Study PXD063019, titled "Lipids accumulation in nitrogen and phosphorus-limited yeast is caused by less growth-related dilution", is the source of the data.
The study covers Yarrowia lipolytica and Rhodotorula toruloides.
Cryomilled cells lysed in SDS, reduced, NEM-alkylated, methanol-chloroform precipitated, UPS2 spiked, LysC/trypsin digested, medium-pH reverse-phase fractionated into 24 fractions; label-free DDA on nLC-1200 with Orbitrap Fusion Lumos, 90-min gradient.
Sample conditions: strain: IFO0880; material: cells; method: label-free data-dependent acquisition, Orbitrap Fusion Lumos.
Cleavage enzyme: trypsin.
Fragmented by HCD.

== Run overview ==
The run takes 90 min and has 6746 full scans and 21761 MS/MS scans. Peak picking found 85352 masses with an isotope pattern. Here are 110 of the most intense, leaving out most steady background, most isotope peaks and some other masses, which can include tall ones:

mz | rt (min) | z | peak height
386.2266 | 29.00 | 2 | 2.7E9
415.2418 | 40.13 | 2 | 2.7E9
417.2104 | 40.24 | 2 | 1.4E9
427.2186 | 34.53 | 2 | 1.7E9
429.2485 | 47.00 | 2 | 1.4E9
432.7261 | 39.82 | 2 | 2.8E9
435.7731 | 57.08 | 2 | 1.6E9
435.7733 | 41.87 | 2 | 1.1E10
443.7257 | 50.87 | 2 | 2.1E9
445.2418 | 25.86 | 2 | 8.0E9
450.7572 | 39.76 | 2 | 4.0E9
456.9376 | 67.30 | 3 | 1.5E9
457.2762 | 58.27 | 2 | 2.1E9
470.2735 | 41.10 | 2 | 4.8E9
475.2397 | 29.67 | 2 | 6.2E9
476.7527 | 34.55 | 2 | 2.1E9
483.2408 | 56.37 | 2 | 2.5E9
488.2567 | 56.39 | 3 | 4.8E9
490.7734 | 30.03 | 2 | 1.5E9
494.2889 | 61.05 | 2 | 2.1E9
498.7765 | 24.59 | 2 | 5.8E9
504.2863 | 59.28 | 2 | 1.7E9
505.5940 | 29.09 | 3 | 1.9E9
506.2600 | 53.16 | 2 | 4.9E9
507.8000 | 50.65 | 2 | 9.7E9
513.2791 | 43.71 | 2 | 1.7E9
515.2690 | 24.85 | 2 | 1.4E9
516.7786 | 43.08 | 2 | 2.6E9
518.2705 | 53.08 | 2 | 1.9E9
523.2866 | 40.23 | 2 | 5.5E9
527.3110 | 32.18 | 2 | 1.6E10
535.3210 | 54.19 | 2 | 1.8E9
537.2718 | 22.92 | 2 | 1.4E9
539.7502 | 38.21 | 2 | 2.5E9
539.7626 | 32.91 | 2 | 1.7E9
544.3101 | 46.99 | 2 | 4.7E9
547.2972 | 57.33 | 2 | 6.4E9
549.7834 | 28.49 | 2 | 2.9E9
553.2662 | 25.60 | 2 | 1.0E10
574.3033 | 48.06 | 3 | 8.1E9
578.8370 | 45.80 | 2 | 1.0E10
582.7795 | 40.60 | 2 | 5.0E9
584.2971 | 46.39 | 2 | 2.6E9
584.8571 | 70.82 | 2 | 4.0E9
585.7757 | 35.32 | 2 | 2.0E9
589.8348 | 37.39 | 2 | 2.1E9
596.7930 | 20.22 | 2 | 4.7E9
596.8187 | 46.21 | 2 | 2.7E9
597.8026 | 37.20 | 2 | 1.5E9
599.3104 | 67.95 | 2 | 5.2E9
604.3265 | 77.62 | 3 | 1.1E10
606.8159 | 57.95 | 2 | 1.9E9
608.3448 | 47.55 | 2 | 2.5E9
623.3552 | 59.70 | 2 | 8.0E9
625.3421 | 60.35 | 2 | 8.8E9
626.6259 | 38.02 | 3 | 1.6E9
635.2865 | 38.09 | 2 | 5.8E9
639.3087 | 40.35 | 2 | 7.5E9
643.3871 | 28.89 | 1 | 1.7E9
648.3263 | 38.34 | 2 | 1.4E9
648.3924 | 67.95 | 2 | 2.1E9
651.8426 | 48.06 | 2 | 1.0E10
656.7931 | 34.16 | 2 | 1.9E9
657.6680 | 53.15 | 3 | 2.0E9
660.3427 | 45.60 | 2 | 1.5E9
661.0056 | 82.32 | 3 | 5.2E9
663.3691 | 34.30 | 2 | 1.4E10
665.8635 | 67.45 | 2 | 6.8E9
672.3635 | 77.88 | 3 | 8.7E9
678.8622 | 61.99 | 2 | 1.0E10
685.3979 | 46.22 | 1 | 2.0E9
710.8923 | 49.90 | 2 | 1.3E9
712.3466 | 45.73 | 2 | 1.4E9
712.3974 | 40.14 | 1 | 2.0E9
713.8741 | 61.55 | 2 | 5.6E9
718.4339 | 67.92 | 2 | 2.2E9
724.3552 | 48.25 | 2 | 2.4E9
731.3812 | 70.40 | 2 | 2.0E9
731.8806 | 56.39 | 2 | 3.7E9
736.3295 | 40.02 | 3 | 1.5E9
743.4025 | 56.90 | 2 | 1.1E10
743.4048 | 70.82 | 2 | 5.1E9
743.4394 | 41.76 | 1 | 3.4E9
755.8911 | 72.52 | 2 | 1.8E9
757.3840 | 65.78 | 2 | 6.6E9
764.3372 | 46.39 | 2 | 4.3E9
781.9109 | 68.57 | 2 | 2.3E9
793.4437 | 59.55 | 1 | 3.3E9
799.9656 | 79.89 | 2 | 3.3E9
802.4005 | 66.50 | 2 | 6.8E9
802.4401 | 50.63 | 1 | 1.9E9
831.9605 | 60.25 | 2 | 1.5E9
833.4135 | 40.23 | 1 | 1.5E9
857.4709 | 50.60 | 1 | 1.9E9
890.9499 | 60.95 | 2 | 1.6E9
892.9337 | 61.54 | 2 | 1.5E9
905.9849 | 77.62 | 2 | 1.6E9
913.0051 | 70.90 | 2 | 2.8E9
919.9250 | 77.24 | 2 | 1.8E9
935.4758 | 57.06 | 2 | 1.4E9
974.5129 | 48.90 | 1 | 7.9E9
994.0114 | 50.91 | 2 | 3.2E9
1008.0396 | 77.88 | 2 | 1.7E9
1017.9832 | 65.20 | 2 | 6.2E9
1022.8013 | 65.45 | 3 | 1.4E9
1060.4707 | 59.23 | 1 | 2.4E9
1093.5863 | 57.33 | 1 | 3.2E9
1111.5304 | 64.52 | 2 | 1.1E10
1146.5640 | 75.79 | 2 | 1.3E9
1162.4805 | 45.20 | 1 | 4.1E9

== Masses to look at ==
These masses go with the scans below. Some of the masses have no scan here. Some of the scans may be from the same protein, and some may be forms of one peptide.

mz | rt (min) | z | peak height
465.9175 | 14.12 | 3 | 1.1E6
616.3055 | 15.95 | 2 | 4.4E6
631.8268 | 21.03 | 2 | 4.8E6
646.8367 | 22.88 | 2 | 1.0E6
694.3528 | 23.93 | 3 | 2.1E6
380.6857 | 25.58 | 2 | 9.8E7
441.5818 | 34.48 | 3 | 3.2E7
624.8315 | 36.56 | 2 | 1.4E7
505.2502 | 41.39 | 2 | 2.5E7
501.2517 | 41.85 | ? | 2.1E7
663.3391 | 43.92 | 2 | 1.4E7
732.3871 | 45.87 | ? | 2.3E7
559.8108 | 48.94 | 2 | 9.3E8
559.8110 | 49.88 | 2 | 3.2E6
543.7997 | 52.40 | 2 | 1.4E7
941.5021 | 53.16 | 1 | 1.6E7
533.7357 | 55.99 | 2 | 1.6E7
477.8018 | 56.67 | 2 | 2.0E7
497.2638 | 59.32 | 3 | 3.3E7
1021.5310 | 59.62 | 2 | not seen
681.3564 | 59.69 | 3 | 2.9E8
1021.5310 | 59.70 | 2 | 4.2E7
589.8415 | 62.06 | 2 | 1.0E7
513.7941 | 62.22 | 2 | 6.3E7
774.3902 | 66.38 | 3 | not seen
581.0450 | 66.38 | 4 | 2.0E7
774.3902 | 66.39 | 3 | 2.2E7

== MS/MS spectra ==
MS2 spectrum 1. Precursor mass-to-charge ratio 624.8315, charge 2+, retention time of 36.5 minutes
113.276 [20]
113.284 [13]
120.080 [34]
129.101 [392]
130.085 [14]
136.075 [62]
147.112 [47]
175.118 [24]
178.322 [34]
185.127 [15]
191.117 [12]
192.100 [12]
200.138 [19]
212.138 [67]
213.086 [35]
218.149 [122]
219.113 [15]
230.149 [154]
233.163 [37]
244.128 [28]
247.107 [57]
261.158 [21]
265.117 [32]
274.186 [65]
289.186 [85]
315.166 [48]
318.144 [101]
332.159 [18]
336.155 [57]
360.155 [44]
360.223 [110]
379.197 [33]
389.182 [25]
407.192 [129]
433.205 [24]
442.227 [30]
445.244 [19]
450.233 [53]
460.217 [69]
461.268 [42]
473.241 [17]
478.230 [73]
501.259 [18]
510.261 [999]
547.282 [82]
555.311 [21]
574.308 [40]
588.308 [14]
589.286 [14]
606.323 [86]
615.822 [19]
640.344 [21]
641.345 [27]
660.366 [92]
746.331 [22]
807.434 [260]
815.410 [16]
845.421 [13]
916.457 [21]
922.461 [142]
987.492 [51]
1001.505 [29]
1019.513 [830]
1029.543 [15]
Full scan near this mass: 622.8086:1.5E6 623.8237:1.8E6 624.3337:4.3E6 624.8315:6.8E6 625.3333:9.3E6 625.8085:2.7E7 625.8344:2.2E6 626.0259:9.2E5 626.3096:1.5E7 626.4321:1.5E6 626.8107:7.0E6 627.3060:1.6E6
Peak assignments:
120.080  imm F
175.118  y(1)
212.138  b(2)-H2O
213.086  internal PD
230.149  b(2)
233.163  internal FI-CO
261.158  internal FI
274.186  y(2)
360.155  internal PDF
433.205  internal DFIG
442.227  b(4)
473.241  internal PDFI
501.259  y(9)-H2O²⁺
510.261  y(9)²⁺
547.282  y(5)
574.308  y(10)²⁺
615.822  precursor-H2O²⁺
660.366  y(6)
807.434  y(7)
922.461  y(8)
1001.505  y(9)-H2O
1019.513  y(9)
Matches: {"TKPDFIGSEVR": "very high"}
Source protein: mitochondrial processing peptidase (FGENESH: predicted gene_11.13, A0A0K3CR23)

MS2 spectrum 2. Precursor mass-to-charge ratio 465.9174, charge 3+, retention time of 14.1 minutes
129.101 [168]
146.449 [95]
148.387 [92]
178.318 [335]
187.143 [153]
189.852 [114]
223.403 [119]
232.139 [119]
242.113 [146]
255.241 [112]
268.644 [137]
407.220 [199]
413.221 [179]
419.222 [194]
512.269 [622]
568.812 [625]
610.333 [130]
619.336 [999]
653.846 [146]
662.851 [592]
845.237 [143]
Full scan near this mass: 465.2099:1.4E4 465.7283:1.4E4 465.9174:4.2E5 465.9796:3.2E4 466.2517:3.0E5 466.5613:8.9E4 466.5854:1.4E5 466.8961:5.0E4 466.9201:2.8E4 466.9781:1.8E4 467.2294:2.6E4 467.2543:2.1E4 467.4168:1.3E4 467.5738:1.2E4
Peak assignments: no ion series assigned
Matches: none found

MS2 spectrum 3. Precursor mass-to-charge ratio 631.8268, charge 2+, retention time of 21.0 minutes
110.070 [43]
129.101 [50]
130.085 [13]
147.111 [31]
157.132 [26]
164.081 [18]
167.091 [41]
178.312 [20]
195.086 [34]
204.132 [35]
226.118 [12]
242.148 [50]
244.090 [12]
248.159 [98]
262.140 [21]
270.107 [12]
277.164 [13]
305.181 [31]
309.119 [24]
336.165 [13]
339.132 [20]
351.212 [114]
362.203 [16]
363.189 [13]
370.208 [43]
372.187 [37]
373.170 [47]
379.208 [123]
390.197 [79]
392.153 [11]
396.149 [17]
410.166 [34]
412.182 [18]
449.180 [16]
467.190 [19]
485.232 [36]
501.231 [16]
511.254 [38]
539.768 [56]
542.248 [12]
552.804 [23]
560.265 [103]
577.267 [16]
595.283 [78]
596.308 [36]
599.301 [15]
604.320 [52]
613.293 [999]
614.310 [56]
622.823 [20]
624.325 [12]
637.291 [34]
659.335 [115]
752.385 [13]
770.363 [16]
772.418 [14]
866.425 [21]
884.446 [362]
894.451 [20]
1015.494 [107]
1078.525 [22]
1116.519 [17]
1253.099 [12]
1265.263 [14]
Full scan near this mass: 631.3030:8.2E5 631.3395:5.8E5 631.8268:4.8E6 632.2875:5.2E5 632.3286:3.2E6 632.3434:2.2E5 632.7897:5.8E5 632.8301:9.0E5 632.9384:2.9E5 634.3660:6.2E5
Peak assignments:
110.070  imm H
129.101  y(1)-H2O
130.085  y(1)-NH3
147.111  y(1)
157.132  a(2)
242.148  b(3)
248.159  y(2)
351.212  a(4)
363.189  y(3)
379.208  b(4)
412.182  internal PAQD
511.254  y(9)²⁺
539.768  y(10)²⁺
596.308  y(11)²⁺
604.320  b(6)
622.823  precursor-H2O²⁺
637.291  internal PQPAQD
659.335  y(6)
770.363  y(7)-NH3
772.418  b(8)
866.425  y(8)-H2O
884.446  y(8)
1015.494  b(10)
1078.525  y(10)
Matches: {"AIGHPQPAQDTK": "very high"}
Source protein: Phenylalanine ammonia lyase (FGENESH: predicted gene_1.66, A0A0K3C6W7)

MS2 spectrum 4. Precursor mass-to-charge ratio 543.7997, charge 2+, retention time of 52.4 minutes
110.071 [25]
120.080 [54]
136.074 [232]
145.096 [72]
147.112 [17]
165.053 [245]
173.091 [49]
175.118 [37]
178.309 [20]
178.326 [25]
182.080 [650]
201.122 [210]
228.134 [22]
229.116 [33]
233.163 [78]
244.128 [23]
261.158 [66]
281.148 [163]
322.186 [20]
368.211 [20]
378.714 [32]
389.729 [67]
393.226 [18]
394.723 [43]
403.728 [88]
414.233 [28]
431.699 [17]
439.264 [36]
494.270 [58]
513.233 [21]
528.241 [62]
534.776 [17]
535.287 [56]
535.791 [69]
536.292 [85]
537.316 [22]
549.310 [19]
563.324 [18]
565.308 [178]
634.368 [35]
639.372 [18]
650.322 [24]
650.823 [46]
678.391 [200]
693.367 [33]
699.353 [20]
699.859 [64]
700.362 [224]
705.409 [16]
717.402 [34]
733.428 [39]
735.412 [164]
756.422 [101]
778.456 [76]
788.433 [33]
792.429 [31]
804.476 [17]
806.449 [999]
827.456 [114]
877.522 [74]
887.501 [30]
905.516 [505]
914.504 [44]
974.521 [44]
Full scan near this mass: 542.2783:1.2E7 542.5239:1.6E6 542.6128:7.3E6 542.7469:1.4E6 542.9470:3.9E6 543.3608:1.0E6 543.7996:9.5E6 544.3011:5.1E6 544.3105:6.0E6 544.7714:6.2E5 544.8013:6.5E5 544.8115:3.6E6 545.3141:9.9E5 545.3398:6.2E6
Peak assignments:
110.071  imm H
136.074  imm Y
145.096  a(2)
173.091  b(2)
182.080  y(1)
228.134  internal GAV
244.128  b(3)
281.148  y(2)
322.186  internal ALH
368.211  b(8)²⁺
393.226  internal AALH
394.723  b(9)-H2O²⁺
403.728  b(9)²⁺
494.270  b(5)
535.287  precursor-NH3²⁺
535.791  precursor-NH3²⁺ 13C
536.292  precursor-NH3²⁺ 13C2
537.316  a(6)
565.308  b(6)
678.391  b(7)
717.402  b(8)-H2O
735.412  b(8)
778.456  a(9)
788.433  b(9)-H2O
806.449  b(9)
877.522  a(10)
887.501  b(10)-H2O
905.516  b(10)
914.504  y(9)
Matches: {"TAALHAIGAVY": "very high"}
Source protein: Microtubule associated protein (AAT19DRAFT_15659, A0A2T0A7T6)

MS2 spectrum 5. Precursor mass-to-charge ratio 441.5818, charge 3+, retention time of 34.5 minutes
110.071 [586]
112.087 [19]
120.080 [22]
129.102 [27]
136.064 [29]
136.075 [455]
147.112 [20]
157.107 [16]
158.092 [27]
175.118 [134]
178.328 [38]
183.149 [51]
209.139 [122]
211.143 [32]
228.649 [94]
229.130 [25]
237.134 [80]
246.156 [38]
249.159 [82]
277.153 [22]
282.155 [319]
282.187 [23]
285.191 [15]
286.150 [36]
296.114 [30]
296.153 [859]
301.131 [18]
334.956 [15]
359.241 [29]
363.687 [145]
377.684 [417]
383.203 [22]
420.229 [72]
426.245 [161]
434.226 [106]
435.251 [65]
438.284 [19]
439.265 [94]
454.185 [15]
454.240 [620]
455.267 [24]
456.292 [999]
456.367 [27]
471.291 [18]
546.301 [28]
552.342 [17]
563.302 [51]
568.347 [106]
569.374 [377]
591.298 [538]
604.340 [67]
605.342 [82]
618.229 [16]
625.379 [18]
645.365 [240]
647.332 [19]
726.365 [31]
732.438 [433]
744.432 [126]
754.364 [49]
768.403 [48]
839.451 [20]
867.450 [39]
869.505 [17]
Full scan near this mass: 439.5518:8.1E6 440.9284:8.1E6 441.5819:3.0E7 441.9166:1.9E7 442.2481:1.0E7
Peak assignments:
110.071  imm H
112.087  imm R-NH3
136.075  imm Y
157.107  y(1)-H2O
158.092  y(1)-NH3
175.118  y(1)
183.149  internal LP-CO
211.143  internal LP
228.649  y(4)²⁺
229.130  y(2)-NH3
246.156  y(2)
249.159  internal YL-CO
277.153  internal YL
285.191  y(5)²⁺
286.150  b(2)
296.153  b(5)²⁺
301.131  internal HY
359.241  y(3)
377.684  b(6)²⁺
383.203  b(3)
426.245  a(4)
434.226  b(7)²⁺
435.251  y(7)²⁺
438.284  y(4)-H2O
439.265  y(4)-NH3
454.240  b(4)
456.292  y(4)
563.302  a(5)
569.374  y(5)
591.298  b(5)
726.365  a(6)
732.438  y(6)
754.364  b(6)
839.451  a(7)
867.450  b(7)
869.505  y(7)
Matches: {"REPAHYLPLAR": "very high"}
Source protein: RHTO0S18e00782g1_1 (RHTO0S_18e00782g, A0A061BN29)

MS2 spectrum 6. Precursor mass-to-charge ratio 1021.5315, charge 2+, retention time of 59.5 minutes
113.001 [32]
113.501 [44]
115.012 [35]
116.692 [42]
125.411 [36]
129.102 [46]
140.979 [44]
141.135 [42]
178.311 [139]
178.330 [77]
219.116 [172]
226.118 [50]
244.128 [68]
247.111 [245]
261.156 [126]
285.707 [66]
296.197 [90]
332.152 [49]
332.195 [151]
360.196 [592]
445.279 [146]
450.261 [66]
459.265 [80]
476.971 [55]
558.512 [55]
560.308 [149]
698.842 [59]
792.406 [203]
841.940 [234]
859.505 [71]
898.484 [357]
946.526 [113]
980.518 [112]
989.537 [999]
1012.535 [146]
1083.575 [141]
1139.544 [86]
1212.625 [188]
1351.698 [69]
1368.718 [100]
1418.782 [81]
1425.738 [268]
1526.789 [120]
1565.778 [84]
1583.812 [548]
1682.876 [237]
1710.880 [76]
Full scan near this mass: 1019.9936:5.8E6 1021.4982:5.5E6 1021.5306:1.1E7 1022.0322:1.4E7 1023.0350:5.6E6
Peak assignments:
129.102  y(1)-H2O
219.116  a(2)
244.128  y(2)-NH3
247.111  b(2)
261.156  y(2)
296.197  b(3)-CH4SO
332.195  y(3)
360.196  b(3)
445.279  y(4)
459.265  b(4)
560.308  y(5)
792.406  y(16)²⁺
841.940  y(17)²⁺
898.484  y(18)²⁺
946.526  y(9)
989.537  precursor-CH4SO²⁺
1012.535  precursor-H2O²⁺
1083.575  y(10)
1212.625  y(11)
1351.698  y(13)-NH3
1368.718  y(13)
1425.738  y(14)
1526.789  y(15)
1583.812  y(16)
1682.876  y(17)
1710.880  b(17)
Matches: {"M[+15.9949]VLVGTGGVEHSSLVDLANK": "very high"}
Source protein: mitochondrial processing peptidase (FGENESH: predicted gene_11.13, A0A0K3CR23)

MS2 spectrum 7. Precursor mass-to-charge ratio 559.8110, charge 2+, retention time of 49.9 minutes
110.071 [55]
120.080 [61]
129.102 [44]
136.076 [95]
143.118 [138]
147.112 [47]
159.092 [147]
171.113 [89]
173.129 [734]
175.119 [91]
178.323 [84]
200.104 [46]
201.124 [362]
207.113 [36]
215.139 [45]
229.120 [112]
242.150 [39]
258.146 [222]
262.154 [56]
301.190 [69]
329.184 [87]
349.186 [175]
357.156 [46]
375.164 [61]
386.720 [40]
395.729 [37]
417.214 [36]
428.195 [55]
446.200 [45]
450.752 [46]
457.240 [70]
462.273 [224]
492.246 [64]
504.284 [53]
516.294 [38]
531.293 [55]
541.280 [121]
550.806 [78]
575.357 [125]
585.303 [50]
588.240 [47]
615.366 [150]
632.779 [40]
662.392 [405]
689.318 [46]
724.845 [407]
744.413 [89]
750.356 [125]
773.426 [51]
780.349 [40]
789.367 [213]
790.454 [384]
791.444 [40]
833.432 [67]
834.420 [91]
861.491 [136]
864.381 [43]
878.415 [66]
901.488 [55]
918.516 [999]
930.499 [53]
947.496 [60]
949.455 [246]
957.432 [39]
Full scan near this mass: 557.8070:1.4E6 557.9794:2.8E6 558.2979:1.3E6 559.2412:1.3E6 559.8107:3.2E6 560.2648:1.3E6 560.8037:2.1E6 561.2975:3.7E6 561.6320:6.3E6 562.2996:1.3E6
Peak assignments:
143.118  internal LG-CO
171.113  internal LG
173.129  a(2)
175.119  y(1)
200.104  internal AQ
201.124  b(2)
242.150  internal LGA
258.146  b(3)
262.154  y(2)
301.190  a(4)
329.184  b(4)
349.186  y(3)
386.720  y(7)-H2O²⁺
395.729  y(7)²⁺
450.752  y(9)-H2O²⁺
457.240  b(5)
462.273  y(4)
516.294  y(10)²⁺
550.806  precursor-H2O²⁺
575.357  y(5)
662.392  y(6)
773.426  y(7)-NH3
790.454  y(7)
861.491  y(8)
901.488  y(9)-NH3
918.516  y(9)
Matches: {"SLGAQSLLSSR": "very high"}
Source protein: mitochondrial processing peptidase (FGENESH: predicted gene_11.13, A0A0K3CR23)

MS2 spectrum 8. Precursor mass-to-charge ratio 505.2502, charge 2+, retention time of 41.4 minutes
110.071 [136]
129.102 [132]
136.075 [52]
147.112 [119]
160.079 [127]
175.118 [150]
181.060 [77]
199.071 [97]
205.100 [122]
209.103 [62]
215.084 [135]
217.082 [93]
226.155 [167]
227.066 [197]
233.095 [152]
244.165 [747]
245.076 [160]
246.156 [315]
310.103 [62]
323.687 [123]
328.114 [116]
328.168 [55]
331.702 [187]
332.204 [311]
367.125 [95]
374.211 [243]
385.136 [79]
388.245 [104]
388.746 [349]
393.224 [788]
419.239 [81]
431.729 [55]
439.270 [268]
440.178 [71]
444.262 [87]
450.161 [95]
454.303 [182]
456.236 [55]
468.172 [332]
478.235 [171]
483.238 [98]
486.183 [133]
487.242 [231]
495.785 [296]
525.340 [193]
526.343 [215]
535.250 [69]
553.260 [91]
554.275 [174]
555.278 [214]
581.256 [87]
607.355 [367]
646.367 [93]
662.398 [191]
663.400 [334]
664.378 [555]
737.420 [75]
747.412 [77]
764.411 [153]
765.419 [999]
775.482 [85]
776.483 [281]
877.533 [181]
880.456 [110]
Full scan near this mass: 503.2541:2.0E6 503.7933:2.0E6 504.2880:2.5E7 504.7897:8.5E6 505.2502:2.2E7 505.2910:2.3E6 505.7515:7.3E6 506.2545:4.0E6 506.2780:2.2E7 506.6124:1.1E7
Peak assignments:
175.118  y(1)
217.082  a(2)
227.066  b(2)-H2O
245.076  b(2)
246.156  y(2)
323.687  y(6)-H2O²⁺
328.114  b(3)-H2O
374.211  y(7)-H2O²⁺
385.136  b(4)-H2O
393.224  y(3)
431.729  y(8)-H2O²⁺
486.183  b(5)-H2O
607.355  y(5)
646.367  y(6)-H2O
664.378  y(6)
747.412  y(7)-H2O
765.419  y(7)
880.456  y(8)
Matches: {"EDTGTLFAR": "very high"}
Source protein: Phenylalanine ammonia lyase (FGENESH: predicted gene_1.66, A0A0K3C6W7)
Likely co-fragmented peptide: MTLHAPLPK [z=2] - y(1) 147.112, b(2) 233.095, y(2) 244.165, y(4) 454.303, b(4) 483.238, y(5) 525.340, b(5) 554.275, y(6) 662.398, b(7) 764.411, y(7) 775.482

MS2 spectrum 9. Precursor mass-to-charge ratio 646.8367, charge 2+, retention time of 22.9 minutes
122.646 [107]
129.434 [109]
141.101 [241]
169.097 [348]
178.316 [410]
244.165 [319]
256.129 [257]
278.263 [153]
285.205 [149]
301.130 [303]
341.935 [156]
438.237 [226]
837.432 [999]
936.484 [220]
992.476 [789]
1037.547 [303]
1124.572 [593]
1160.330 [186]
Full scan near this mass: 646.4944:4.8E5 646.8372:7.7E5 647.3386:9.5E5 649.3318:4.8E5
Peak assignments:
141.101  a(2)
169.097  b(2)
256.129  b(3)
438.237  b(5)-H2O
837.432  y(9)
936.484  y(10)
1037.547  y(11)
1124.572  y(12)
Matches: {"PASTVSTSSAASVK": "high"}
Source protein: Microtubule associated protein (AAT19DRAFT_15659, A0A2T0A7T6)

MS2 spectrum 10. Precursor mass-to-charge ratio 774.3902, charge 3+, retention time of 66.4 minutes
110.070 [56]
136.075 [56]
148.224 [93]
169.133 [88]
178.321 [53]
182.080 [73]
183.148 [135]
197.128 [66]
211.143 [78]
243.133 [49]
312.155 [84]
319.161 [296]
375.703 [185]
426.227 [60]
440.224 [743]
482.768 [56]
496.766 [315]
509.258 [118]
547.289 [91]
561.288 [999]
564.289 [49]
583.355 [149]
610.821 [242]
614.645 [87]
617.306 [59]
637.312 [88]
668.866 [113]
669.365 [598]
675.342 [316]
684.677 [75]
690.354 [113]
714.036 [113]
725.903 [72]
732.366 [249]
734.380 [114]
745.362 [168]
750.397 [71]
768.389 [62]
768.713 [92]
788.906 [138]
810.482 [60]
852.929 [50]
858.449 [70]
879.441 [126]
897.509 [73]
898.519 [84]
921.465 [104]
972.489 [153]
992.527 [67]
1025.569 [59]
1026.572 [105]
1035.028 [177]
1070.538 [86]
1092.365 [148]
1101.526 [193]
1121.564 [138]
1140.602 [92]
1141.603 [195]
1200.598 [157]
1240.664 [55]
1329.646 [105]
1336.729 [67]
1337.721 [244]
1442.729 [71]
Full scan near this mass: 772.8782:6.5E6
Peak assignments:
110.070  imm H
136.075  imm Y
182.080  y(1)
243.133  internal LE
319.161  b(5)²⁺
375.703  b(6)²⁺
440.224  b(7)²⁺
496.766  b(8)²⁺
509.258  b(4)
561.288  b(9)²⁺
610.821  b(10)²⁺
617.306  y(5)
637.312  b(5)
675.342  b(11)²⁺
732.366  b(12)²⁺
745.362  y(7)
750.397  b(6)
768.389  precursor-H2O³⁺
768.713  precursor-NH3³⁺
788.906  b(13)²⁺
852.929  b(15)²⁺
858.449  y(8)
879.441  b(7)
921.465  b(16)²⁺
972.489  y(9)
992.527  b(8)
1035.028  b(18)²⁺
1070.538  b(19)²⁺
1101.526  y(10)
1121.564  b(9)
1200.598  y(11)
1329.646  y(12)
1442.729  y(13)
Matches: {"RSQHQLELEVENLGAHLNAY": "very high"}
Source protein: mitochondrial processing peptidase (FGENESH: predicted gene_11.13, A0A0K3CR23)

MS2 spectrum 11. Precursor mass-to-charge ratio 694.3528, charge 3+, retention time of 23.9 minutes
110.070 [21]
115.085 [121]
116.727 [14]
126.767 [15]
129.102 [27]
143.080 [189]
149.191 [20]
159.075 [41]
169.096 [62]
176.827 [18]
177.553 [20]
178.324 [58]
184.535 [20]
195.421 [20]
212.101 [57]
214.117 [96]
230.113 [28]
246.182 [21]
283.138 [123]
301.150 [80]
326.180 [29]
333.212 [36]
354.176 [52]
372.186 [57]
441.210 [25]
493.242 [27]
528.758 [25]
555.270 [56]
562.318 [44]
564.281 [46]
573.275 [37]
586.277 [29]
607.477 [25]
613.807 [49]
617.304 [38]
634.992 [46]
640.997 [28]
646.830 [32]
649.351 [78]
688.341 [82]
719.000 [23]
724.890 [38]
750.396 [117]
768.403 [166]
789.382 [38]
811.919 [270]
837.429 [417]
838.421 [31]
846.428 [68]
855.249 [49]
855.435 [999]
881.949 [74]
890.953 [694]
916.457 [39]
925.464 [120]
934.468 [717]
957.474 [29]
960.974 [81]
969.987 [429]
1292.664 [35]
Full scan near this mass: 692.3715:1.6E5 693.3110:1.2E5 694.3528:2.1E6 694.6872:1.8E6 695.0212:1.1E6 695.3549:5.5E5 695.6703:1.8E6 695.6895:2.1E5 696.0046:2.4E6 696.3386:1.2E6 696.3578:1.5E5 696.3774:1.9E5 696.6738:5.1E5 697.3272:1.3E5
Peak assignments:
115.085  a(2)
129.102  y(1)-H2O
143.080  b(2)
159.075  internal AS
169.096  internal PA
212.101  internal AAS-H2O
214.117  b(3)
230.113  internal AAS
246.182  y(2)
283.138  b(4)-H2O
301.150  b(4)
333.212  y(3)
354.176  b(5)-H2O
372.186  b(5)
441.210  b(6)-H2O
562.318  y(6)
573.275  b(13)²⁺
613.807  b(14)-H2O²⁺
646.830  y(14)²⁺
649.351  y(7)
724.890  y(15)²⁺
750.396  y(8)
768.403  y(16)²⁺
789.382  b(9)
811.919  y(17)²⁺
837.429  y(9)
846.428  y(18)-H2O²⁺
855.435  y(18)²⁺
881.949  y(19)-H2O²⁺
890.953  y(19)²⁺
925.464  y(20)-H2O²⁺
934.468  y(20)²⁺
957.474  b(11)
960.974  y(21)-H2O²⁺
969.987  y(21)²⁺
1292.664  y(14)
Matches: {"AAASASSSRPASTVSTSSAASVK": "very high"}
Source protein: Microtubule associated protein (AAT19DRAFT_15659, A0A2T0A7T6)

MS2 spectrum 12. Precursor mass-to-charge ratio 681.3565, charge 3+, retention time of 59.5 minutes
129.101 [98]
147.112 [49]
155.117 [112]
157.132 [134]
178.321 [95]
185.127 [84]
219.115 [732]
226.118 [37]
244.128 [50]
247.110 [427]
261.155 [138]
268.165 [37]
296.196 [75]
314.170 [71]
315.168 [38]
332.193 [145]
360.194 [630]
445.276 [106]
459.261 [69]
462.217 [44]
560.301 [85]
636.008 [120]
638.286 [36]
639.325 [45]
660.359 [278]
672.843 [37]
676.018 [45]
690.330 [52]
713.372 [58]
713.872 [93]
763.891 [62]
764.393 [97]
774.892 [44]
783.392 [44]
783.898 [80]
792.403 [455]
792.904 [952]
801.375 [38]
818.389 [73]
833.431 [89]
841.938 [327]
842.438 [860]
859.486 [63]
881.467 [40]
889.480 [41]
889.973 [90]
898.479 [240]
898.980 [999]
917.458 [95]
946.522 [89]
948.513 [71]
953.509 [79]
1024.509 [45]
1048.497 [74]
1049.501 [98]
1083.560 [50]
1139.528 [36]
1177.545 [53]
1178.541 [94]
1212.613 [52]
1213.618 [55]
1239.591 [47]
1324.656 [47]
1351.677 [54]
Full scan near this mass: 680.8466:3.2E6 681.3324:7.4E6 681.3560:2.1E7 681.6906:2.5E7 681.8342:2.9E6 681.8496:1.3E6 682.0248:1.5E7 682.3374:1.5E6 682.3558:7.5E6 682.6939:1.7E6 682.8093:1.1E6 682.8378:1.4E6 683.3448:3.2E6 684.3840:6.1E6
The same neutral mass as scan 6, in a different charge state and at about the same time. Shared peaks include scan 6's y(3), y(4), y(5), y(9), y(11), y(16)²⁺, y(17)²⁺ and y(18)²⁺.
Peak assignments:
129.101  y(1)-H2O
147.112  y(1)
157.132  internal LA-CO
185.127  internal LA
219.115  a(2)
244.128  y(2)-NH3
247.110  b(2)
261.155  y(2)
296.196  b(3)-CH4SO
315.168  y(3)-NH3
332.193  y(3)
360.194  b(3)
445.276  y(4)
459.261  b(4)
560.301  y(5)
713.372  y(14)²⁺
713.872  y(14)²⁺ 13C
763.891  y(15)²⁺
764.393  y(15)²⁺ 13C
783.392  y(16)-H2O²⁺
783.898  y(16)-NH3²⁺
792.403  y(16)²⁺
833.431  y(17)-NH3²⁺
841.938  y(17)²⁺
859.486  y(8)
889.480  y(18)-H2O²⁺
889.973  y(18)-NH3²⁺
898.479  y(18)²⁺
946.522  y(9)
1212.613  y(11)
1213.618  y(11) 13C
1351.677  y(13)-NH3
Matches: {"M[+15.9949]VLVGTGGVEHSSLVDLANK": "very high"}
Source protein: mitochondrial processing peptidase (FGENESH: predicted gene_11.13, A0A0K3CR23)

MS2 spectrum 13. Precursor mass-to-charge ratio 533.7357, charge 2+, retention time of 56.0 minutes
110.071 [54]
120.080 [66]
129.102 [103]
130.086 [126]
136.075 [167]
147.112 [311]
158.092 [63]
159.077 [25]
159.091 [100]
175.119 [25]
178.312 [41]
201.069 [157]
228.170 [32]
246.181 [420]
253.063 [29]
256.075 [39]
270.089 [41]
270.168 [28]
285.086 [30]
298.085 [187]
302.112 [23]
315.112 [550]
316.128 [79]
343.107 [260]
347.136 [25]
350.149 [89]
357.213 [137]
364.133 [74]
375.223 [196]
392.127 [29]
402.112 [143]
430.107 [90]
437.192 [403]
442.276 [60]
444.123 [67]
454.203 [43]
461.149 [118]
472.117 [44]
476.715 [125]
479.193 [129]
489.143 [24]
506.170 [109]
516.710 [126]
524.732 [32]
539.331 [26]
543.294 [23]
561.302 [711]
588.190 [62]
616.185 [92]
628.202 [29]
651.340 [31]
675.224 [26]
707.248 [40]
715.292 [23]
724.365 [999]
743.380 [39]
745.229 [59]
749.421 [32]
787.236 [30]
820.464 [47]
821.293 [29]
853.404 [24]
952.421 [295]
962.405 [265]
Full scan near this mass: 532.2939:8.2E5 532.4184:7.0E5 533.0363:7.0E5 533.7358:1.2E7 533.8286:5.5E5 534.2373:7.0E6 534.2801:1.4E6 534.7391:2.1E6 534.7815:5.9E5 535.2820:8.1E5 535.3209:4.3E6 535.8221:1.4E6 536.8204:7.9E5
Peak assignments:
129.102  y(1)-H2O
130.086  y(1)-NH3
136.075  imm Y
147.112  y(1)
159.091  imm W
228.170  y(2)-H2O
246.181  y(2)
315.112  a(2)
316.128  internal WE
343.107  b(2)
350.149  internal YW
357.213  y(3)-H2O
364.133  internal C[+125.0477]Y-CO
375.223  y(3)
392.127  internal C[+125.0477]Y
476.715  y(6)²⁺
479.193  internal YWE
489.143  b(3)-NH3
506.170  b(3)
524.732  precursor-H2O²⁺
543.294  y(4)-H2O
561.302  y(4)
675.224  b(4)-NH3
707.248  internal C[+125.0477]YWE
724.365  y(5)
821.293  b(5)
952.421  y(6)
Matches: {"NC[+125.0477]YWEVK": "very high"}
Source protein: Phenylalanine ammonia lyase (FGENESH: predicted gene_1.66, A0A0K3C6W7)

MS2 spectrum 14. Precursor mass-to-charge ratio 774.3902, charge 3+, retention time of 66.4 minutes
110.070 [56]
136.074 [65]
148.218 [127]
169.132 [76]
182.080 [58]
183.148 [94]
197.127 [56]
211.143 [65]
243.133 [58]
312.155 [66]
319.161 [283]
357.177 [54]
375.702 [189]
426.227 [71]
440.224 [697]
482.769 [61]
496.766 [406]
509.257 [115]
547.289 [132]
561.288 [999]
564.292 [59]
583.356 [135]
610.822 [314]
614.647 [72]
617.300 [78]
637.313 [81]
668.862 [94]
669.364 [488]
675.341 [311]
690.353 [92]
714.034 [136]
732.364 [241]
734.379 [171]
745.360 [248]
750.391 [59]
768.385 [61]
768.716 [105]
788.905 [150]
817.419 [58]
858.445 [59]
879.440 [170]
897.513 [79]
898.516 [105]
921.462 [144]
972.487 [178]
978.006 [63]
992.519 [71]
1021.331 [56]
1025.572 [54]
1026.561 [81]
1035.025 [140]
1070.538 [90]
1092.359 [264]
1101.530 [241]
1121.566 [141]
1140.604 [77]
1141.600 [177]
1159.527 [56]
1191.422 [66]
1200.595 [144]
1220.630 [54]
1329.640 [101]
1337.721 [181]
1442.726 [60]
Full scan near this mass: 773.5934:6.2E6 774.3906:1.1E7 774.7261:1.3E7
Same precursor as scan 10 and at about the same time. Recurring here: scan 10's y(5), y(7), y(8), y(9), y(10), y(11), y(12) and y(13).
Peak assignments:
110.070  imm H
136.074  imm Y
182.080  y(1)
243.133  internal LE
319.161  b(5)²⁺
357.177  internal ENL
375.702  b(6)²⁺
440.224  b(7)²⁺
496.766  b(8)²⁺
509.257  b(4)
561.288  b(9)²⁺
610.822  b(10)²⁺
617.300  y(5)
637.313  b(5)
675.341  b(11)²⁺
732.364  b(12)²⁺
745.360  y(7)
750.391  b(6)
768.385  precursor-H2O³⁺
768.716  precursor-NH3³⁺
788.905  b(13)²⁺
817.419  b(14)²⁺
858.445  y(8)
879.440  b(7)
921.462  b(16)²⁺
972.487  y(9)
978.006  b(17)²⁺
992.519  b(8)
1035.025  b(18)²⁺
1070.538  b(19)²⁺
1101.530  y(10)
1121.566  b(9)
1200.595  y(11)
1220.630  b(10)
1329.640  y(12)
1442.726  y(13)
Matches: {"RSQHQLELEVENLGAHLNAY": "very high"}
Source protein: mitochondrial processing peptidase (FGENESH: predicted gene_11.13, A0A0K3CR23)

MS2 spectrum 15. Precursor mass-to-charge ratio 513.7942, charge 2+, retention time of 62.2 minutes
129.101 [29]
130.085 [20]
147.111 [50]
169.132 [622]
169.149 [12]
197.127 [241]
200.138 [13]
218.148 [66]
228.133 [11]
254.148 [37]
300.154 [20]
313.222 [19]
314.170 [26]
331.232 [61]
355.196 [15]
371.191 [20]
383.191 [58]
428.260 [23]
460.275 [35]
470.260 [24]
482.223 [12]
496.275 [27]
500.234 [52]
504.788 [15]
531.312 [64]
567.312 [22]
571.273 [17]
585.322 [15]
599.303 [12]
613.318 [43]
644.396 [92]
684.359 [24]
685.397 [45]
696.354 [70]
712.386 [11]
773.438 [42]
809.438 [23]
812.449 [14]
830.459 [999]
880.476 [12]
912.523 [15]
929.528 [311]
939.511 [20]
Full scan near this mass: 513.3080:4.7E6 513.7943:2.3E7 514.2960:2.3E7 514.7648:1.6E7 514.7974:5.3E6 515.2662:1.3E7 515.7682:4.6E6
Peak assignments:
129.101  y(1)-H2O
130.085  y(1)-NH3
147.111  y(1)
313.222  y(3)-H2O
331.232  y(3)
460.275  y(4)
470.260  b(4)
504.788  precursor-H2O²⁺
567.312  b(5)
696.354  b(6)
880.476  b(8)
Matches: {"NEILPEALK": "low", "NEILPELAK": "very low"}
Source protein: RAVE complex protein Rav1 C-terminal domain-containing protein (YALI1_C23873g, A0A1D8NBI9, Yarrowia lipolytica), if the peptide is right

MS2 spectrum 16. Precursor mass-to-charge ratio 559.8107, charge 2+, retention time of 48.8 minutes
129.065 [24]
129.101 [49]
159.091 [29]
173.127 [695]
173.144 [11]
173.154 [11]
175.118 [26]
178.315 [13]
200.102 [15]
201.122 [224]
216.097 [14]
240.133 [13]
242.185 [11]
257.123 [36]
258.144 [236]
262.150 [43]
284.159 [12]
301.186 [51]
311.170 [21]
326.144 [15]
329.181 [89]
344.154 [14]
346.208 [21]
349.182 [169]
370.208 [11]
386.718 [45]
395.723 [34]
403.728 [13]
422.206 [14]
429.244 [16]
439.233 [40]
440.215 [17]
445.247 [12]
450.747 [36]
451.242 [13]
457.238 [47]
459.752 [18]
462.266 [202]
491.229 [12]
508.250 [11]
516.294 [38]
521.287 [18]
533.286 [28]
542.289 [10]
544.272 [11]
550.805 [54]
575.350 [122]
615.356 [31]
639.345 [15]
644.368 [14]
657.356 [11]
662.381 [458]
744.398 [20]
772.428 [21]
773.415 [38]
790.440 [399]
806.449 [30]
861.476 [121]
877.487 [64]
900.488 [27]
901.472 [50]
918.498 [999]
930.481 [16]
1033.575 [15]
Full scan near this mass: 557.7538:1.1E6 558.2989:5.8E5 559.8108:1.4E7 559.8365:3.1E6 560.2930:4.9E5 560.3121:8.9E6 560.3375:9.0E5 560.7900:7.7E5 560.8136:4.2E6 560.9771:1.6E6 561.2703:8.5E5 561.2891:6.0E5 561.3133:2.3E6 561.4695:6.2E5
The same precursor as scan 7. Shared peaks include scan 7's y(4), y(5), y(6), y(7), y(7)²⁺, y(8), y(9) and y(10)²⁺.
Peak assignments:
129.065  internal GA
173.127  a(2)
175.118  y(1)
200.102  internal AQ
201.122  b(2)
216.097  internal QS
240.133  b(3)-H2O
257.123  internal GAQ
258.144  b(3)
262.150  y(2)
301.186  a(4)
311.170  b(4)-H2O
329.181  b(4)
344.154  internal GAQS
349.182  y(3)
370.208  internal LGAQ
386.718  y(7)-H2O²⁺
395.723  y(7)²⁺
429.244  a(5)
439.233  b(5)-H2O
440.215  b(5)-NH3
450.747  y(9)-H2O²⁺
451.242  y(9)-NH3²⁺
457.238  b(5)
459.752  y(9)²⁺
462.266  y(4)
516.294  y(10)²⁺
544.272  b(6)
550.805  precursor-H2O²⁺
575.350  y(5)
639.345  b(7)-H2O
644.368  y(6)-H2O
657.356  b(7)
662.381  y(6)
772.428  y(7)-H2O
773.415  y(7)-NH3
790.440  y(7)
861.476  y(8)
900.488  y(9)-H2O
901.472  y(9)-NH3
918.498  y(9)
Matches: {"SLGAQSLLSSR": "very high"}
Source protein: mitochondrial processing peptidase (FGENESH: predicted gene_11.13, A0A0K3CR23)

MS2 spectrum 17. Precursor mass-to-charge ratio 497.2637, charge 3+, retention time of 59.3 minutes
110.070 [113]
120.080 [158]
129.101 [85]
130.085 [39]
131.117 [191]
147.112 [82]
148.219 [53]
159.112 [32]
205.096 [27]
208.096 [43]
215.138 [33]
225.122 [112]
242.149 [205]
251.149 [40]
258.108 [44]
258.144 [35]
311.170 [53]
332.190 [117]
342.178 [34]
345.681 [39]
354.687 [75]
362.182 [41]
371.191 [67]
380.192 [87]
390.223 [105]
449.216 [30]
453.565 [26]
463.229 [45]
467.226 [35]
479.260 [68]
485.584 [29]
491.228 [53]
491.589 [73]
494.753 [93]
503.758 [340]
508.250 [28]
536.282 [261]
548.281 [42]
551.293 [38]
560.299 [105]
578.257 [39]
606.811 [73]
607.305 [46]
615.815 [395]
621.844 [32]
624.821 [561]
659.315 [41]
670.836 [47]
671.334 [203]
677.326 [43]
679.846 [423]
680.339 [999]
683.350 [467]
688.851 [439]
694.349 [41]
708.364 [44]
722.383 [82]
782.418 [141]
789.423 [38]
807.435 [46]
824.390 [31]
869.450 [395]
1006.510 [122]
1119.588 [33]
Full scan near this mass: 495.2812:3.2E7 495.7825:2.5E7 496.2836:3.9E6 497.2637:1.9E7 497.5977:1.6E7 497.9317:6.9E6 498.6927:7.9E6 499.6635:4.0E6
Peak assignments:
110.070  imm H
120.080  imm F
129.101  y(1)-H2O
130.085  y(1)-NH3
147.112  y(1)
205.096  internal FG
225.122  b(2)-NH3
242.149  b(2)
251.149  internal LH
258.108  internal QE
258.144  y(2)-NH3
311.170  b(5)²⁺
332.190  y(3)
342.178  y(6)²⁺
345.681  b(6)-H2O²⁺
354.687  b(6)²⁺
362.182  internal ELH-H2O
371.191  b(3)
380.192  internal ELH
467.226  internal ELHS
479.260  y(4)
491.589  precursor-NH3³⁺
494.753  y(9)-H2O²⁺
503.758  y(9)²⁺
508.250  internal QELH
536.282  y(5)
551.293  y(10)-H2O²⁺
560.299  y(10)²⁺
615.815  y(11)-H2O²⁺
624.821  y(11)²⁺
679.846  y(12)-H2O²⁺
680.339  y(12)-NH3²⁺
683.350  y(6)
688.851  y(12)²⁺
708.364  b(6)
782.418  y(7)
789.423  b(7)-H2O
807.435  b(7)
869.450  y(8)
1006.510  y(9)
1119.588  y(10)
Matches: {"LQELHSVFGFGQK": "very high"}
Source protein: Microtubule associated protein (AAT19DRAFT_15659, A0A2T0A7T6)

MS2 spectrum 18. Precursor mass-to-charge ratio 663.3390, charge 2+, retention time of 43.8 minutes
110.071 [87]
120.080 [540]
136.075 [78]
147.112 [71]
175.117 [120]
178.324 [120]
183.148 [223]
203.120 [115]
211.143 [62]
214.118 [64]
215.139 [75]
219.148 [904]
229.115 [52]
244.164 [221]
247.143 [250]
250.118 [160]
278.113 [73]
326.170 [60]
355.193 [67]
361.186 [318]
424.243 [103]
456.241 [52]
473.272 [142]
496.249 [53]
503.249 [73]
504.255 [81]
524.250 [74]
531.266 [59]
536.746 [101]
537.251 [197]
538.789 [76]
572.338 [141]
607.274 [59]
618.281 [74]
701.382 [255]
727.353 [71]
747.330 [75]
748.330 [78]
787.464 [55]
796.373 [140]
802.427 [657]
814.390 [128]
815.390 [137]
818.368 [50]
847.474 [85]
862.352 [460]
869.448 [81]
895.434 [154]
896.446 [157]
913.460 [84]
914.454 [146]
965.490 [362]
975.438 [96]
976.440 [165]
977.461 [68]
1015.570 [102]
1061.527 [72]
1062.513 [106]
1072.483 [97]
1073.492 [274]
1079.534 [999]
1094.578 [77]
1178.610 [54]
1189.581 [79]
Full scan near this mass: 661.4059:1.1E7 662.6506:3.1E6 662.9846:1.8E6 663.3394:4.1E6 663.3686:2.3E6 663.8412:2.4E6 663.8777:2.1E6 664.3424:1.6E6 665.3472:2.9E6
Peak assignments:
120.080  imm F
136.075  imm Y
147.112  y(1)
214.118  internal VN
219.148  a(2)
229.115  internal EV
244.164  y(2)
247.143  b(2)
250.118  internal NY-CO
278.113  internal NY
355.193  y(3)-NH3
361.186  b(3)
456.241  y(4)-NH3
473.272  y(4)
524.250  b(4)
531.266  y(9)-H2O²⁺
572.338  y(5)
701.382  y(6)
802.427  y(7)
965.490  y(8)
1061.527  y(9)-H2O
1062.513  y(9)-NH3
1079.534  y(9)
1178.610  y(10)
Matches: {"FVNYTEVTQPK": "very high"}
Source protein: Solute carrier family 30 (Zinc transporter), member 1 (Rt10032_c25g6776, A0A511KQW6)

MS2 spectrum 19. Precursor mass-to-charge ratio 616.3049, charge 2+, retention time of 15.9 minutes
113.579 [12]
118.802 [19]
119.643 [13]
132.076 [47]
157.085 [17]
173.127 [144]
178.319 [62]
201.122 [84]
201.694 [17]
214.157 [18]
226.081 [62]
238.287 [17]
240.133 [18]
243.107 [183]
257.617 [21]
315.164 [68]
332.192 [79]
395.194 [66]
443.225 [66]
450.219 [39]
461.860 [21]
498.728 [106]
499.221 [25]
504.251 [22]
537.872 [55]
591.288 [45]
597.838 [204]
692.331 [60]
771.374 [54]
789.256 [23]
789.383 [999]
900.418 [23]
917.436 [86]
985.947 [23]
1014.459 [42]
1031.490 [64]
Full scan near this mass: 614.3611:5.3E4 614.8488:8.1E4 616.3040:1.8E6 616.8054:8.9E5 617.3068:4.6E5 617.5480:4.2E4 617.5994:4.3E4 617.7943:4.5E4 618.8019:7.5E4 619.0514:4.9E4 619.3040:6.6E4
Peak assignments:
173.127  a(2)
201.122  b(2)
243.107  internal NQ
315.164  b(3)
395.194  y(7)²⁺
443.225  b(4)
450.219  y(8)-H2O²⁺
504.251  y(4)
591.288  y(5)
692.331  y(6)
771.374  y(7)-H2O
789.383  y(7)
900.418  y(8)-NH3
917.436  y(8)
1014.459  y(9)-NH3
1031.490  y(9)
Matches: {"SLNQPTSTNNR": "very high"}
Source protein: Gti1/Pac2 family-domain containing protein (AAT19DRAFT_10209, A0A2T0A038)

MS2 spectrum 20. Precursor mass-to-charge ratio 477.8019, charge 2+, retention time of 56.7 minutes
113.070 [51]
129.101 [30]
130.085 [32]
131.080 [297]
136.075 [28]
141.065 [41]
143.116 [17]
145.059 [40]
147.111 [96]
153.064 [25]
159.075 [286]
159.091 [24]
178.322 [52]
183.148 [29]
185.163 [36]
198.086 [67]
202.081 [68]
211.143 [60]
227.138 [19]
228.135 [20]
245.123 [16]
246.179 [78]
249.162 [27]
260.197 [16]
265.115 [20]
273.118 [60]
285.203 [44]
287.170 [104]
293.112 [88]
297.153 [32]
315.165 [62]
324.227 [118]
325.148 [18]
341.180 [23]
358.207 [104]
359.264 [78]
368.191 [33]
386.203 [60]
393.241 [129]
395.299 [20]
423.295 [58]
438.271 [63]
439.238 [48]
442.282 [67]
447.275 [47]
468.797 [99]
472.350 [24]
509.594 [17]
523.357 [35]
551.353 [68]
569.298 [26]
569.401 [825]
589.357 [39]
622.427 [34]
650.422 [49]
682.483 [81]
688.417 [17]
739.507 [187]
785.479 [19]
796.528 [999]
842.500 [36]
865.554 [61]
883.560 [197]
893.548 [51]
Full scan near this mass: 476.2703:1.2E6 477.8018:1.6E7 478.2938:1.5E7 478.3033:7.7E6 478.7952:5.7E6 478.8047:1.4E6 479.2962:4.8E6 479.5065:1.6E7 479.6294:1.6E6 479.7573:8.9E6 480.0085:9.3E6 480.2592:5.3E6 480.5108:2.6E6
Peak assignments:
129.101  y(1)-H2O
130.085  y(1)-NH3
131.080  a(2)
141.065  b(2)-H2O
145.059  internal SG
147.111  y(1)
159.075  b(2)
183.148  internal LP-CO
198.086  b(3)-H2O
202.081  internal SGG
211.143  internal LP
228.135  internal GGL
245.123  a(4)
246.179  y(2)
273.118  b(4)
285.203  y(5)²⁺
315.165  internal SGGL
324.227  internal LPI
358.207  a(5)
359.264  y(3)
368.191  b(5)-H2O
386.203  b(5)
423.295  internal PIIV
442.282  y(9)²⁺
468.797  precursor-H2O²⁺
472.350  y(4)
569.401  y(5)
682.483  y(6)
739.507  y(7)
796.528  y(8)
865.554  y(9)-H2O
883.560  y(9)
Matches: {"ASGGLPIIVK": "low", "ASGGLPILVK": "low"}
Source protein: L-lactate dehydrogenase (cytochrome) (AAT19DRAFT_14950, A0A2T0A995)
Likely co-fragmented peptide: LGPVLSELK [z=2] - y(2) 260.197, y(5) 589.357, y(6) 688.417, y(7) 785.479, y(8) 842.500

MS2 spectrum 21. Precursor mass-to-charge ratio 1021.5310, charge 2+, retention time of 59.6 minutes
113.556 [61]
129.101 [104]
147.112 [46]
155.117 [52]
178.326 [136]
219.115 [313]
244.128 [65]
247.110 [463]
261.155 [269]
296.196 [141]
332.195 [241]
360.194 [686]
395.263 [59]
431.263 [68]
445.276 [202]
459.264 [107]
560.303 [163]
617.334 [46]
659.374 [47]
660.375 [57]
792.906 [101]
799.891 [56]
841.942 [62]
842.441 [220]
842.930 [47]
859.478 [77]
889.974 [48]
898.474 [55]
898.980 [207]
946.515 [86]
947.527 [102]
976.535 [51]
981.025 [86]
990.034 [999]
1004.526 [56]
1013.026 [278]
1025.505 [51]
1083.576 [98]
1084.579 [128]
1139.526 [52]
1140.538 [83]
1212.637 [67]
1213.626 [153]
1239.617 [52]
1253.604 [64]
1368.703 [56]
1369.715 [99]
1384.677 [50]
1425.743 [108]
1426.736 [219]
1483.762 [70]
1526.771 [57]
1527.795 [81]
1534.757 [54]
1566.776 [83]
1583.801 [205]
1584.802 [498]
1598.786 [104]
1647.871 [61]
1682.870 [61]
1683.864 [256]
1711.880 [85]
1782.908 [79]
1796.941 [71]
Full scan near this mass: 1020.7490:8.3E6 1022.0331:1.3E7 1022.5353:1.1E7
The same neutral mass as scan 12, at another charge and at about the same time. Recurring here: that scan's y(3), y(4), y(5), y(8), y(9), y(11), y(17)²⁺ and y(18)²⁺.
Peak assignments:
129.101  y(1)-H2O
147.112  y(1)
219.115  a(2)
244.128  y(2)-NH3
247.110  b(2)
261.155  y(2)
296.196  b(3)-CH4SO
332.195  y(3)
360.194  b(3)
395.263  b(4)-CH4SO
445.276  y(4)
459.264  b(4)
560.303  y(5)
617.334  b(6)
659.374  y(6)
841.942  y(17)²⁺
859.478  y(8)
889.974  y(18)-NH3²⁺
898.474  y(18)²⁺
946.515  y(9)
947.527  y(9) 13C
1013.026  precursor-NH3²⁺
1083.576  y(10)
1084.579  y(10) 13C
1212.637  y(11)
1368.703  y(13)
1425.743  y(14)
1526.771  y(15)
1566.776  y(16)-NH3
1583.801  y(16)
1682.870  y(17)
Matches: {"M[+15.9949]VLVGTGGVEHSSLVDLANK": "very high"}
Source protein: mitochondrial processing peptidase (FGENESH: predicted gene_11.13, A0A0K3CR23)

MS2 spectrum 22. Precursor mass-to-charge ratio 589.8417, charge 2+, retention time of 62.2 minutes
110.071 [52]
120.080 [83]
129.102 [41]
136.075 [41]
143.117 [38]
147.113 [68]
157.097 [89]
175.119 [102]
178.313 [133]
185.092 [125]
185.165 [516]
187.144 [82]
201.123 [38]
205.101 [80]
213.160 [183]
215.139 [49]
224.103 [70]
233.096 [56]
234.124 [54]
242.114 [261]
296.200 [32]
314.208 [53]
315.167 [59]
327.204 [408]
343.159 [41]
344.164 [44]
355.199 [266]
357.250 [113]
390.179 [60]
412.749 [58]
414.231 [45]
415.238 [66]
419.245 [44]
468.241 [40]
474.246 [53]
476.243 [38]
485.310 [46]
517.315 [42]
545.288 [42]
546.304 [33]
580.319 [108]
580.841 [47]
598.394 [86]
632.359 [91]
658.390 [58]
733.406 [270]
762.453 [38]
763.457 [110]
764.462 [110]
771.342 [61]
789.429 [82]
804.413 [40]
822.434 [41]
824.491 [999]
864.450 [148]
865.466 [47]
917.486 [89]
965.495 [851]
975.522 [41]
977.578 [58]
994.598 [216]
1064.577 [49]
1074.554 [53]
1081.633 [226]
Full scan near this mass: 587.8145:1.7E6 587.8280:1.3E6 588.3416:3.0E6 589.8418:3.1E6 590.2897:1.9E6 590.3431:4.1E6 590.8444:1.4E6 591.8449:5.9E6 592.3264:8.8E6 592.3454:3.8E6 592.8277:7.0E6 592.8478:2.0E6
Peak assignments:
129.102  y(1)-H2O
147.113  y(1)
157.097  a(2)
185.092  b(2)
224.103  b(3)-H2O
242.114  b(3)
327.204  a(4)
355.199  b(4)
357.250  y(3)
412.749  y(8)²⁺
485.310  y(5)
580.841  precursor-H2O²⁺
598.394  y(6)
822.434  b(9)
824.491  y(8)
977.578  y(10)-NH3
994.598  y(10)
1081.633  y(11)
Matches: {"PSGLPELGAPLK": "very high"}
Source protein: Microtubule associated protein (AAT19DRAFT_15659, A0A2T0A7T6)

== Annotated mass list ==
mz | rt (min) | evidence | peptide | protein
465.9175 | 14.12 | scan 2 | not assigned | -
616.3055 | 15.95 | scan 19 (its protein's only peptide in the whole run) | SLNQPTSTNNR | Gti1/Pac2 family-domain containing protein (A0A2T0A038) (rests on one peptide)
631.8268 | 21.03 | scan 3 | AIGHPQPAQDTK | Phenylalanine ammonia lyase (A0A0K3C6W7)
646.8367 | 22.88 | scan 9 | PASTVSTSSAASVK | Microtubule associated protein (A0A2T0A7T6)
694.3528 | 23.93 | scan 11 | AAASASSSRPASTVSTSSAASVK | Microtubule associated protein (A0A2T0A7T6)
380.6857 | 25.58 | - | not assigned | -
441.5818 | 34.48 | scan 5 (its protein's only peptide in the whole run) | REPAHYLPLAR | RHTO0S18e00782g1_1 (A0A061BN29) (rests on one peptide)
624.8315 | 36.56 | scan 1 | TKPDFIGSEVR | mitochondrial processing peptidase (A0A0K3CR23)
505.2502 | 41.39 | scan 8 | EDTGTLFAR | Phenylalanine ammonia lyase (A0A0K3C6W7)
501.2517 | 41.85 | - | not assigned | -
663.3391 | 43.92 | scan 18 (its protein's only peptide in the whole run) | FVNYTEVTQPK | Solute carrier family 30 (Zinc transporter), member 1 (A0A511KQW6) (rests on one peptide)
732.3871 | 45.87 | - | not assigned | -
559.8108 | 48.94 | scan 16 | SLGAQSLLSSR | mitochondrial processing peptidase (A0A0K3CR23)
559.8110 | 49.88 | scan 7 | SLGAQSLLSSR | mitochondrial processing peptidase (A0A0K3CR23)
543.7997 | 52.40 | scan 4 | TAALHAIGAVY | Microtubule associated protein (A0A2T0A7T6)
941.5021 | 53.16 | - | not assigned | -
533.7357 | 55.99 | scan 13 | NC[+125.0477]YWEVK | Phenylalanine ammonia lyase (A0A0K3C6W7)
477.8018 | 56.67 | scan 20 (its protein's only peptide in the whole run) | ASGGLPIIVK (I or L uncertain) | L-lactate dehydrogenase (cytochrome) (A0A2T0A995) (rests on one peptide)
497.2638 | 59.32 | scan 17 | LQELHSVFGFGQK | Microtubule associated protein (A0A2T0A7T6)
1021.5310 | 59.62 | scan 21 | M[+15.9949]VLVGTGGVEHSSLVDLANK | mitochondrial processing peptidase (A0A0K3CR23)
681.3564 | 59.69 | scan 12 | M[+15.9949]VLVGTGGVEHSSLVDLANK | mitochondrial processing peptidase (A0A0K3CR23)
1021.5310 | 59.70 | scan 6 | M[+15.9949]VLVGTGGVEHSSLVDLANK | mitochondrial processing peptidase (A0A0K3CR23)
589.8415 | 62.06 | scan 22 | PSGLPELGAPLK | Microtubule associated protein (A0A2T0A7T6)
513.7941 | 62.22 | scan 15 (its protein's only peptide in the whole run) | NEILPEALK (uncertain) | RAVE complex protein Rav1 C-terminal domain-containing protein (A0A1D8NBI9), if the peptide is right (rests on one peptide)
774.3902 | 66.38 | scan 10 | RSQHQLELEVENLGAHLNAY | mitochondrial processing peptidase (A0A0K3CR23)
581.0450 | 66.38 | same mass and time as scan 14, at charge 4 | RSQHQLELEVENLGAHLNAY | mitochondrial processing peptidase (A0A0K3CR23)
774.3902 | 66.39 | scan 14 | RSQHQLELEVENLGAHLNAY | mitochondrial processing peptidase (A0A0K3CR23)

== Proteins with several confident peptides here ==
- Scans 1, 6, 7, 10, 12, 14, 16 and 21: 4 peptides of mitochondrial processing peptidase (FGENESH: predicted gene_11.13, A0A0K3CR23). These scans cover residues 87-106, 212-231, 252-262 and 303-313 of its 467 residues.
- Scans 3, 8 and 13: 3 peptides of Phenylalanine ammonia lyase (FGENESH: predicted gene_1.66, A0A0K3C6W7). These scans cover residues 41-59 and 67-75 of its 137 residues.
- Scans 4, 9, 11, 17 and 22: 5 peptides of Microtubule associated protein (AAT19DRAFT_15659, A0A2T0A7T6). These scans cover residues 1352-1363, 1633-1655, 1898-1908 and 2514-2526 of its 2527 residues.